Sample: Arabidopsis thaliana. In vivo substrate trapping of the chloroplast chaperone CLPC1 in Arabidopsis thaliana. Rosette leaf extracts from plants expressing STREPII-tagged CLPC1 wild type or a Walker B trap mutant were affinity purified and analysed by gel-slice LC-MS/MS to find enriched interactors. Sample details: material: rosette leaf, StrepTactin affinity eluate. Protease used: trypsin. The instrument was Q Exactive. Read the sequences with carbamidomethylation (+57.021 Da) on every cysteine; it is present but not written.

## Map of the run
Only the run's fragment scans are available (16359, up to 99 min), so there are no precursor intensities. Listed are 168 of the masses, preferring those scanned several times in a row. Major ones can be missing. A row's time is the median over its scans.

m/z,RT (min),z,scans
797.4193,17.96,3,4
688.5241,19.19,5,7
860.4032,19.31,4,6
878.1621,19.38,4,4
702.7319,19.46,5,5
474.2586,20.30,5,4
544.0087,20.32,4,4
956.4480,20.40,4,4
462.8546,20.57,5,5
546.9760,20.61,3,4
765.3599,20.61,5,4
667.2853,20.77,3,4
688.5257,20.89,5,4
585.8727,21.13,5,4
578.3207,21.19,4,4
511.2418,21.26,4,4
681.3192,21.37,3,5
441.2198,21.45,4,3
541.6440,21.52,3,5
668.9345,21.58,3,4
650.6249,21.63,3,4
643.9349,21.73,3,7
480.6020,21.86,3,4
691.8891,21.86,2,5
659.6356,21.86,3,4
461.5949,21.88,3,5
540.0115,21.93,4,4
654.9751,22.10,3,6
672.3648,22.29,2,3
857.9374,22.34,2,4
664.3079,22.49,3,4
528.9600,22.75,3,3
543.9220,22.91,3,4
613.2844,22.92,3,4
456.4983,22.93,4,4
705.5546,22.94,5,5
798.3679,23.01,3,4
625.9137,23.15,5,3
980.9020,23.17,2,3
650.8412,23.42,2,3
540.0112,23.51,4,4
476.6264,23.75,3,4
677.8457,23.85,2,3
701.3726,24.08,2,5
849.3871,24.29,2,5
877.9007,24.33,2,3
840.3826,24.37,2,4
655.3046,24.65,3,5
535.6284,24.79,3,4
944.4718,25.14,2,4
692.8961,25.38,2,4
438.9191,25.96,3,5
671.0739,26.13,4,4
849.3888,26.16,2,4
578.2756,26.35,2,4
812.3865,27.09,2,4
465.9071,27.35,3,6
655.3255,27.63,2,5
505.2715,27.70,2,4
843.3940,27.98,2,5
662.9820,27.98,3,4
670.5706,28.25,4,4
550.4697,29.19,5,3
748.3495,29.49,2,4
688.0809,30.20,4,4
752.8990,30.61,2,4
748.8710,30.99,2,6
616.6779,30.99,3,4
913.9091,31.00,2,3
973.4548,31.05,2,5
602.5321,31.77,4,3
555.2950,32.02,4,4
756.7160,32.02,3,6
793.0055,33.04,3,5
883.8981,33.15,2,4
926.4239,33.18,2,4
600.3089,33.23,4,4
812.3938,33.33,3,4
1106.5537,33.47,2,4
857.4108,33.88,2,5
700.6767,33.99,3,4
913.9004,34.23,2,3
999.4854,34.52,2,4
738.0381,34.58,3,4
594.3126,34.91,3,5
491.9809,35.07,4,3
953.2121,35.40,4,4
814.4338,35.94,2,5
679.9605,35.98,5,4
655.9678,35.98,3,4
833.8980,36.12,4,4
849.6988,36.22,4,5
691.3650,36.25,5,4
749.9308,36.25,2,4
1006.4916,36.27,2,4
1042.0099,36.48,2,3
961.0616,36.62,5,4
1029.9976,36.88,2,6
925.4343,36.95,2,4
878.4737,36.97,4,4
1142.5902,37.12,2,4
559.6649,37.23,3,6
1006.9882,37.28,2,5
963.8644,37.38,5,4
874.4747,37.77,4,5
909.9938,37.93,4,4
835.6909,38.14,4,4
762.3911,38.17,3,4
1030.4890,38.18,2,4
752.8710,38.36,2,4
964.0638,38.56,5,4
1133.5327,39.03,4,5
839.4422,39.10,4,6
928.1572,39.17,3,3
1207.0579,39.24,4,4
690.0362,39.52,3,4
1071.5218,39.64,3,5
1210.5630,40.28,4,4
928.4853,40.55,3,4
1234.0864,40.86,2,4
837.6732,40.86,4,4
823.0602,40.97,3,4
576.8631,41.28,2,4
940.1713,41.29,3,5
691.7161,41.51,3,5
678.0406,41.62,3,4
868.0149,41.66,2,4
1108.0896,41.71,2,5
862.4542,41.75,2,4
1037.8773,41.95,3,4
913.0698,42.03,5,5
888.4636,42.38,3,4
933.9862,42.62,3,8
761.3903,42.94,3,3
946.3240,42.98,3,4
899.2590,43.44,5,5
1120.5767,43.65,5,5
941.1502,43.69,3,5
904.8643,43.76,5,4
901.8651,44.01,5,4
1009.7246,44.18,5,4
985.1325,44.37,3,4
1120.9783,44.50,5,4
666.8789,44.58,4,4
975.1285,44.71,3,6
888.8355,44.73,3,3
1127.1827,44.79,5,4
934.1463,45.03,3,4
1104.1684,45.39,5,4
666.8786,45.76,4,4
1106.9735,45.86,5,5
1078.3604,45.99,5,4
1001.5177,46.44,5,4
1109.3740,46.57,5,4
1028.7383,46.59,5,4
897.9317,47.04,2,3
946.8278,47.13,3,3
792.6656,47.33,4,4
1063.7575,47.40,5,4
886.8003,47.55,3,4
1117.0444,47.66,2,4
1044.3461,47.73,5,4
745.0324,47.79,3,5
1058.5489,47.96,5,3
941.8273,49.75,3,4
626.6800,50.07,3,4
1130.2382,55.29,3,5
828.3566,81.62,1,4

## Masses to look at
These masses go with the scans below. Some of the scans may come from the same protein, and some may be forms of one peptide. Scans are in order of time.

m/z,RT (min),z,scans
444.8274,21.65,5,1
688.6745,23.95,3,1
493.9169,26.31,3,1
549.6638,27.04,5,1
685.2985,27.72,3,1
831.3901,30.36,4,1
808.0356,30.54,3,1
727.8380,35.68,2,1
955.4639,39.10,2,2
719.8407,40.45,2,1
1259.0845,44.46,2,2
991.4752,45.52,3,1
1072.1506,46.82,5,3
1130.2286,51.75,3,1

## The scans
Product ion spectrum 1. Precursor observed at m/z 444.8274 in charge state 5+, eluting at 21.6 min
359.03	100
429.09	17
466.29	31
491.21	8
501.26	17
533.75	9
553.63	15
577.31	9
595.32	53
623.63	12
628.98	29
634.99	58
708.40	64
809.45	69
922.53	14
Ion assignments: 466.29 = y3 +YKR, 595.32 = y4 +E, 708.40 = y5 +L, 809.45 = y6 +T, 922.53 = y7 +L, 553.63 = y13^3, 634.99 = y15^3 +DE, 577.31 = y4-H2O
Suggested sequence: FAVDEHNKNENLTLEYKR [highly likely, 90%]

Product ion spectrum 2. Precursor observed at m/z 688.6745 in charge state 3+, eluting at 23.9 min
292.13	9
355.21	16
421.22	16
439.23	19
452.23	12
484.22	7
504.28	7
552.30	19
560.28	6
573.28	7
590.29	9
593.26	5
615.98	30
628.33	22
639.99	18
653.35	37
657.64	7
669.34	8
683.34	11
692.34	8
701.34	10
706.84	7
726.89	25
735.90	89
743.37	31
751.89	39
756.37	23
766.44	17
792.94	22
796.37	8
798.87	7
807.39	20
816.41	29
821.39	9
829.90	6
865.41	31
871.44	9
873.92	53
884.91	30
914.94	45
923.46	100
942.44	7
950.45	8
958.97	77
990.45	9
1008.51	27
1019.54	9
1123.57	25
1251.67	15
Relative to scan 1, the neutral mass is about 156.10 Da lighter. Moved by the same mass: that scan's y5 to 552.30 (y4 here), y6 to 653.35 (y5 here), y7 to 766.44 (y6 here).
Ion assignments: 552.30 = y4, 653.35 = y5 +T, 766.44 = y6 +L, 1123.57 = y9 +NEN, 1251.67 = y10 +K, 683.34 = y11^2 +N, 751.89 = y12^2 +H, 816.41 = y13^2 +E, 873.92 = y14^2 +D, 923.46 = y15^2 +V, 958.97 = y16^2 +A, 743.37 = y12-NH3^2, 807.39 = y13-H2O^2, 865.41 = y14-NH3^2, 914.94 = y15-NH3^2, 950.45 = b16-H2O^2
Suggested sequence: FAVDEHNKNENLTLEYK [almost certain, 99%]

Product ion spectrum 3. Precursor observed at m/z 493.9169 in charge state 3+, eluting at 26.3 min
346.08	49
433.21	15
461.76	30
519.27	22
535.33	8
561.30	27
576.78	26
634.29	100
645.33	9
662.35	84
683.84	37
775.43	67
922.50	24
Ion assignments: 433.21 = y3 +EER, 561.30 = y4 +K, 662.35 = y5 +T, 775.43 = y6 +L, 922.50 = y7 +F, 461.76 = y7^2, 519.27 = y8^2 +D, 576.78 = y9^2 +D, 634.29 = y10^2 +D, 683.84 = y11^2 +V, 645.33 = y5-NH3
Suggested sequence: LVDDDFLTKEER [almost certain, 99%]

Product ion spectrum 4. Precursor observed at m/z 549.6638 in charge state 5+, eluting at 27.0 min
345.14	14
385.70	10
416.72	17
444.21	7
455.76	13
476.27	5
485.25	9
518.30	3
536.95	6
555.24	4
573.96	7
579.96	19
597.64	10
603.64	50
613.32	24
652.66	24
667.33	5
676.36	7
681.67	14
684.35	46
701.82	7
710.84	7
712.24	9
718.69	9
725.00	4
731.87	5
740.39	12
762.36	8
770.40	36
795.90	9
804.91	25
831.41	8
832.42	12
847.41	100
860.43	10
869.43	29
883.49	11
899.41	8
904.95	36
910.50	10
Ion assignments: 476.27 = y4, 910.50 = y8, 455.76 = y8^2, 740.39 = y12^2, 804.91 = y13^2 +E, 536.95 = y13^3, 869.43 = y14^2 +E, 579.96 = y14^3, 904.95 = y15^2 +A, 603.64 = y15^3, 652.66 = y16^3 +F, 681.67 = y17^3 +S, 345.14 = b3 +SQE, 444.21 = b4 +V, 731.87 = y12-NH3^2, 795.90 = y13-H2O^2, 860.43 = y14-H2O^2, 555.24 = b5-H2O
Suggested sequence: SQEVEESFAEEEFRHPTVHSIEK [highly likely, 90%]

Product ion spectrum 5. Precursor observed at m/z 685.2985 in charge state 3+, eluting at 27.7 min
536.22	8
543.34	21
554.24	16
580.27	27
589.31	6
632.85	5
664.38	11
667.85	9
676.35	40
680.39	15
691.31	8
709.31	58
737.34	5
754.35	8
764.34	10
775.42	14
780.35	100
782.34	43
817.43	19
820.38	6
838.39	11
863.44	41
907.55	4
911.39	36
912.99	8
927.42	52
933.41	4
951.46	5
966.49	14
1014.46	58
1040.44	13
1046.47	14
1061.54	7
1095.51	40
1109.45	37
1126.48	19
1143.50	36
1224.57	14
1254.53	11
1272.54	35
Ion assignments: 580.27 = y4, 709.31 = y5 +E, 780.35 = y6 +A, 927.42 = y7 +F, 1014.46 = y8 +S, 1143.50 = y9 +E, 1272.54 = y10 +E, 554.24 = b5, 782.34 = b7 +EV, 911.39 = b8 +E, 1040.44 = b9 +E, 691.31 = y5-H2O, 1126.48 = y9-NH3, 1254.53 = y10-H2O, 764.34 = b7-H2O, 1109.45 = b10-H2O, 754.35 = a7
Suggested sequence: SHNSQEVEESFAEEEFR [almost certain, 99%]

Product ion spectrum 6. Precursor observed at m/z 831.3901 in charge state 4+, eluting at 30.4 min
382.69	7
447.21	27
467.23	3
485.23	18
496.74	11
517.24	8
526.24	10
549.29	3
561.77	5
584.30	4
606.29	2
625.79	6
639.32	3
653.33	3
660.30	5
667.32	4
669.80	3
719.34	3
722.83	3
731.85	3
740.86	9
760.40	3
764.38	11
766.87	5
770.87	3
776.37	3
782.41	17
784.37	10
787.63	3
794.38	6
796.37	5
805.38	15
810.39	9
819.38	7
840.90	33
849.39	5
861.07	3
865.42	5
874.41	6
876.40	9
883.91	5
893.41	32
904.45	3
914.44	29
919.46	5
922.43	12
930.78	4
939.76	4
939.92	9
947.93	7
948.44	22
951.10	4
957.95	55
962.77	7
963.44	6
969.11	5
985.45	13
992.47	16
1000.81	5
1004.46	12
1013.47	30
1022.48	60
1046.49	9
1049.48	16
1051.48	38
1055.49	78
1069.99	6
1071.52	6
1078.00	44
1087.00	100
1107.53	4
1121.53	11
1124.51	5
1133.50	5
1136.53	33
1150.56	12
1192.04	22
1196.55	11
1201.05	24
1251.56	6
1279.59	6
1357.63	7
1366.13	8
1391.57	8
Ion assignments: 485.23 = y4, 584.30 = y5 +V, 782.41 = y7 +PT, 919.46 = y8 +H, 740.86 = y12^2, 805.38 = y13^2 +E, 840.90 = y14^2 +A, 914.44 = y15^2 +F, 957.95 = y16^2 +S, 1022.48 = y17^2 +E, 1087.00 = y18^2 +E, 1136.53 = y19^2 +V, 1201.05 = y20^2 +E, 985.45 = y25^3, 1055.49 = y27^3 +PL, 794.38 = b8, 922.43 = b9 +Q, 1051.48 = b10 +E, 526.24 = b10^2, 1150.56 = b11 +V, 1279.59 = b12 +E, 731.85 = y12-H2O^2, 796.37 = y13-H2O^2, 1013.47 = y17-H2O^2, 1078.00 = y18-H2O^2, 1192.04 = y20-H2O^2, 776.37 = b8-H2O, 517.24 = b10-H2O^2
Suggested sequence: SAPLSHNSQEVEESFAEEEFRHPTVHSIE [almost certain, 99%]

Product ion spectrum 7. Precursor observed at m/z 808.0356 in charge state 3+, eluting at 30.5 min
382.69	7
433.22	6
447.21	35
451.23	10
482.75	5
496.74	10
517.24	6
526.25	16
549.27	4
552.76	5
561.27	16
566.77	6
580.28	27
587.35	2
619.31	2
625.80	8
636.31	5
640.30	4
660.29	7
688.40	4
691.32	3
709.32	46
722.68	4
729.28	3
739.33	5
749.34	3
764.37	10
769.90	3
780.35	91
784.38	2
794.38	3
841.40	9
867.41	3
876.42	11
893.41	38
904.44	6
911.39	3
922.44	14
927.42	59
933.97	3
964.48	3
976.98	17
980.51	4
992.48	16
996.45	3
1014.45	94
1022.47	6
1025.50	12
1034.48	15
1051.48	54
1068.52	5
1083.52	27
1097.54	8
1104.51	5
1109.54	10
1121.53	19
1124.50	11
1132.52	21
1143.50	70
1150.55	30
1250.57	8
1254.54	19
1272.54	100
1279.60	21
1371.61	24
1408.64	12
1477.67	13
Relative to scan 5, the neutral mass is about 368.21 Da heavier. Shared peaks include that scan's y4, y5, y6, y7, y8, y9 and y10. Moved by the same mass: scan 5's b5 to 922.44 (b9 here), b7 to 1150.55 (b11 here), b8 to 1279.60 (b12 here), b9 to 1408.64 (b13 here).
Ion assignments: 451.23 = y3 +EFR, 580.28 = y4 +E, 709.32 = y5 +E, 780.35 = y6 +A, 927.42 = y7 +F, 1014.45 = y8 +S, 1143.50 = y9 +E, 1272.54 = y10 +E, 1371.61 = y11 +V, 1132.52 = y19^2, 794.38 = b8, 922.44 = b9 +Q, 1051.48 = b10 +E, 526.25 = b10^2, 1150.55 = b11 +V, 1279.60 = b12 +E, 640.30 = b12^2, 1408.64 = b13 +E, 1124.50 = b20^2, 433.22 = y3-H2O, 996.45 = y8-H2O, 1254.54 = y10-H2O, 904.44 = b9-H2O, 517.24 = b10-H2O^2, 566.77 = b11-H2O^2, 1477.67 = b14-H2O, 739.33 = b14-H2O^2
Suggested sequence: SAPLSHNSQEVEESFAEEEFR [almost certain, 99%]

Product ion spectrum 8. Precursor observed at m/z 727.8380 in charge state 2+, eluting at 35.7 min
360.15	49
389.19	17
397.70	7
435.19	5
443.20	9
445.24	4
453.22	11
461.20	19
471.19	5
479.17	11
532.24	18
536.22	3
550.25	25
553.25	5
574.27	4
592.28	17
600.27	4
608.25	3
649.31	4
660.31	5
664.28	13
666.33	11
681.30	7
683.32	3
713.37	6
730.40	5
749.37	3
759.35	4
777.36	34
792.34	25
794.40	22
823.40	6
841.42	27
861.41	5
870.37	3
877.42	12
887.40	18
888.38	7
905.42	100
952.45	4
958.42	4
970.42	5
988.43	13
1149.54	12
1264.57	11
Ion assignments: 550.25 = y5, 445.24 = b4, 592.28 = b5 +M(+15.99), 649.31 = b6 +G, 777.36 = b7 +Q, 905.42 = b8 +Q, 1149.54 = b10 +PF, 1264.57 = b11 +D, 435.19 = y4-H2O, 532.24 = y5-H2O, 574.27 = b5-H2O, 759.35 = b7-H2O, 841.42 = b8-CH4SO, 887.40 = b8-H2O, 888.38 = b8-NH3, 749.37 = a7, 877.42 = a8, 360.15 = int. PFD, 461.20 = int. PFDT, 536.22 = int. PSFM(+15.99)G, 664.28 = int. PSFM(+15.99)GQ
Suggested sequence: LPSFM(+15.99)GQQPFDTA [almost certain, 99%]

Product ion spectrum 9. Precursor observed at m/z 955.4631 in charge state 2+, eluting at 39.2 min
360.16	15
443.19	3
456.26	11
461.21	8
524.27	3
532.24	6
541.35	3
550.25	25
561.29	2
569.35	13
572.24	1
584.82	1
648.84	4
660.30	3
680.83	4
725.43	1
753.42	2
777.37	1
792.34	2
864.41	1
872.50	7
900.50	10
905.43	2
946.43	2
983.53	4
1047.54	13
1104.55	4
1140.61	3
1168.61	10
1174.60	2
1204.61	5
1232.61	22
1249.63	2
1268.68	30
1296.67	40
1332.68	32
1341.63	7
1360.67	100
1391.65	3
Relative to scan 8, this peptide measures about 455.25 Da heavier. The peaks in common include that scan's y5. Moved by the same mass: scan 8's b4 to 900.50 (b8 here), b5 to 1047.54 (b9 here), b6 to 1104.55 (b10 here), b7 to 1232.61 (b11 here), b8 to 1360.67 (b12 here).
Ion assignments: 550.25 = y5, 456.26 = b4, 753.42 = b7 +LPS, 900.50 = b8 +F, 1047.54 = b9 +M(+15.99), 524.27 = b9^2, 1104.55 = b10 +G, 1232.61 = b11 +Q, 1360.67 = b12 +Q, 680.83 = b12^2, 532.24 = y5-H2O, 660.30 = y6-H2O, 946.43 = y9-CH4SO, 983.53 = b9-CH4SO, 1168.61 = b11-CH4SO, 1296.67 = b12-CH4SO, 725.43 = a7, 872.50 = a8, 1204.61 = a11, 1332.68 = a12, 360.16 = int. PFD
Suggested sequence: DALRLPSFM(+15.99)GQQPFDTA [highly likely, 90%]

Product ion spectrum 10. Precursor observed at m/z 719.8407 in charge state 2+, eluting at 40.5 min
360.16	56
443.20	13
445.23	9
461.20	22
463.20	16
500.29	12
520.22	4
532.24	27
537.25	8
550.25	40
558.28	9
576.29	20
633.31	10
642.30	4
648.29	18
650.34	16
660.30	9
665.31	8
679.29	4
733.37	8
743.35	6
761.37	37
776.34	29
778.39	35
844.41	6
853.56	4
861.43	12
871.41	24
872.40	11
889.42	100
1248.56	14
Against scan 8, the neutral mass is about 15.99 Da lighter. Shared peaks include scan 8's y5. Shifted by that mass: scan 8's b5 to 576.29, b6 to 633.31, b7 to 761.37, b8 to 889.42, b11 to 1248.56.
Ion assignments: 550.25 = y5, 576.29 = b5, 633.31 = b6 +G, 761.37 = b7 +Q, 889.42 = b8 +Q, 1248.56 = b11 +PFD, 532.24 = y5-H2O, 660.30 = y6-H2O, 558.28 = b5-H2O, 743.35 = b7-H2O, 871.41 = b8-H2O, 872.40 = b8-NH3, 733.37 = a7, 861.43 = a8, 360.16 = int. PFD, 461.20 = int. PFDT, 463.20 = int. PSFM, 520.22 = int. PSFMG
Suggested sequence: LPSFMGQQPFDTA [highly likely, 90%]

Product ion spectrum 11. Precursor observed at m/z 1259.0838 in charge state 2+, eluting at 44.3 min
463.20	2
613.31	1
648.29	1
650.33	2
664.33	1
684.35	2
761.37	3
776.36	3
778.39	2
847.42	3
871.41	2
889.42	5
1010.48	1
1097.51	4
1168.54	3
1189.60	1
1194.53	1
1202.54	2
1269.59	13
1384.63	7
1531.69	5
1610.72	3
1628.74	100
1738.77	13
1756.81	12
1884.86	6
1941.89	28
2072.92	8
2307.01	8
Against scan 10, the neutral mass is about 1078.49 Da heavier. Recurring here: that scan's b7 and b8. Moved by the same mass: scan 10's y5 to 1628.74 (y13 here).
Ion assignments: 613.31 = y4, 684.35 = y5 +A, 847.42 = y6 +Y, 1010.48 = y7 +Y, 1097.51 = y8 +S, 1168.54 = y9 +A, 1269.59 = y10 +T, 1384.63 = y11 +D, 1531.69 = y12 +F, 1628.74 = y13 +P, 1756.81 = y14 +Q, 1884.86 = y15 +Q, 1941.89 = y16 +G, 2072.92 = y17 +M, 2307.01 = y19 +SF, 1202.54 = y20^2 +P, 761.37 = b7, 889.42 = b8 +Q, 1610.72 = y13-H2O, 1738.77 = y14-H2O, 871.41 = b8-H2O, 463.20 = int. PSFM, 648.29 = int. PSFMGQ
Suggested sequence: LPSFMGQQPFDTASYYAQFYR [almost certain, 99%]

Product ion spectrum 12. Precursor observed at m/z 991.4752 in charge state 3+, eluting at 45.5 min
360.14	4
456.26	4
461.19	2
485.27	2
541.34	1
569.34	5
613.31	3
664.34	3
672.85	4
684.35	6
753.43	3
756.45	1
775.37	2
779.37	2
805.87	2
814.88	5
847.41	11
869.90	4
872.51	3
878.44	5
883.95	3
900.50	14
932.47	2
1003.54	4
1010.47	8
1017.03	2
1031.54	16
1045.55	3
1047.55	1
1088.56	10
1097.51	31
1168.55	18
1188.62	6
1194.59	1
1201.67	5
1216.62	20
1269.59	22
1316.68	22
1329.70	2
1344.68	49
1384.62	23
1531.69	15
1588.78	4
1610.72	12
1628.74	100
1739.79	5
Compared with scan 11, this peptide measures about 455.25 Da heavier. The peaks in common include that scan's y6, y7, y8, y9, y10, y11, y12 and y13. Moved by the same mass: that scan's b7 to 1216.62 (b11 here), b8 to 1344.68 (b12 here).
Ion assignments: 613.31 = y4, 684.35 = y5 +A, 847.41 = y6 +Y, 1010.47 = y7 +Y, 1097.51 = y8 +S, 1168.55 = y9 +A, 1269.59 = y10 +T, 1384.62 = y11 +D, 1531.69 = y12 +F, 1628.74 = y13 +P, 814.88 = y13^2, 456.26 = b4, 569.34 = b5 +L, 753.43 = b7 +PS, 900.50 = b8 +F, 1031.54 = b9 +M, 1088.56 = b10 +G, 1216.62 = b11 +Q, 1344.68 = b12 +Q, 672.85 = b12^2, 1588.78 = b14 +PF, 1610.72 = y13-H2O, 805.87 = y13-H2O^2, 1739.79 = y14-NH3, 869.90 = y14-H2O^2, 664.34 = b12-NH3^2, 1003.54 = a9, 1188.62 = a11, 1316.68 = a12
Suggested sequence: DALRLPSFMGQQPFDTASYYAQFYR [almost certain, 99%]

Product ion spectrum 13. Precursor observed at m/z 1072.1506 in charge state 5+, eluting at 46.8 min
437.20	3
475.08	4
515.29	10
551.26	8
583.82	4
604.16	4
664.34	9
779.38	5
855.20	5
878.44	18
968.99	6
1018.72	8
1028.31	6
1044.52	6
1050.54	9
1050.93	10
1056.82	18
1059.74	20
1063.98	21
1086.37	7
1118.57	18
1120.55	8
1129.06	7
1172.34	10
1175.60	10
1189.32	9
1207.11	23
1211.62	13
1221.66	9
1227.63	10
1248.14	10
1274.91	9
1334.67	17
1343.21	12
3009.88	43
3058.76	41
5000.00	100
Ion assignments: none
Suggested sequence: unknown

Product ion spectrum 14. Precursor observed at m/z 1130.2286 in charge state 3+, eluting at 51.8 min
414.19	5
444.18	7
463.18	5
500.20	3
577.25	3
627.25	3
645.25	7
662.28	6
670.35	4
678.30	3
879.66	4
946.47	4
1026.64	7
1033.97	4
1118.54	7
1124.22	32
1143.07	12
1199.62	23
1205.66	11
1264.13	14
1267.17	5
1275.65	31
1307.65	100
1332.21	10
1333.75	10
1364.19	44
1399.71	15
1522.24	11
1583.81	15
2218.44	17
Ion assignments: 1205.66 = y10, 1333.75 = y11 +K, 1143.07 = y19^2, 1199.62 = y20^2 +L, 1264.13 = y21^2 +E, 1307.65 = y22^2 +S, 1364.19 = y23^2 +I, 1399.71 = y24^2 +A, 662.28 = b6, 1275.65 = y22-CH4SO^2, 444.18 = b4-H2O, 645.25 = b6-NH3, 1124.22 = precursor-H2O^3, 463.18 = int. AFDE
Suggested sequence: QAFDEAISELDTLNEESYKDSTLIM(+15.99)QLLR [highly likely, 90%]

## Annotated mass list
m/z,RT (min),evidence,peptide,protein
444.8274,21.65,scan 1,FAVDEHNKNENLTLEYKR,CYS1
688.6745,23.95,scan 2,FAVDEHNKNENLTLEYK,CYS1
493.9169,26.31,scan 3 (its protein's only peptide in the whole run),LVDDDFLTKEER,RNC4 (rests on one peptide)
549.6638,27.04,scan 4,SQEVEESFAEEEFRHPTVHSIEK,Flocculation protein (DUF1296) (Q0WUY5)
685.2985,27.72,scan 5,SHNSQEVEESFAEEEFR,Flocculation protein (DUF1296) (Q0WUY5)
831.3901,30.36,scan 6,SAPLSHNSQEVEESFAEEEFRHPTVHSIE,Flocculation protein (DUF1296) (Q0WUY5)
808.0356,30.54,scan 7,SAPLSHNSQEVEESFAEEEFR,Flocculation protein (DUF1296) (Q0WUY5)
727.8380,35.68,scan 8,LPSFM(+15.99)GQQPFDTA,Flocculation protein (DUF1296) (Q0WUY5)
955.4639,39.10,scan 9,DALRLPSFM(+15.99)GQQPFDTA,Flocculation protein (DUF1296) (Q0WUY5)
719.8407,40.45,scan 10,LPSFMGQQPFDTA,Flocculation protein (DUF1296) (Q0WUY5)
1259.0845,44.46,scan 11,LPSFMGQQPFDTASYYAQFYR,Flocculation protein (DUF1296) (Q0WUY5)
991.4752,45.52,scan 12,DALRLPSFMGQQPFDTASYYAQFYR,Flocculation protein (DUF1296) (Q0WUY5)
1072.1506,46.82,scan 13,no label,-
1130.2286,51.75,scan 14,QAFDEAISELDTLNEESYKDSTLIM(+15.99)QLLR,phosphoenolpyruvate carboxylase (A0A7G2EJX0)

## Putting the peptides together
- Scans 1 and 2: 2 peptides of Cysteine proteinase inhibitor 1 (CYS1, Q945Q1). These scans cover residues 31-48 of its 101 residues.
- Scans 4, 5, 6, 7, 8, 9, 10, 11 and 12: 8 peptides of Flocculation protein (DUF1296) (At3g07660, Q0WUY5). These scans cover residues 410-439 and 520-544 of its 841 residues.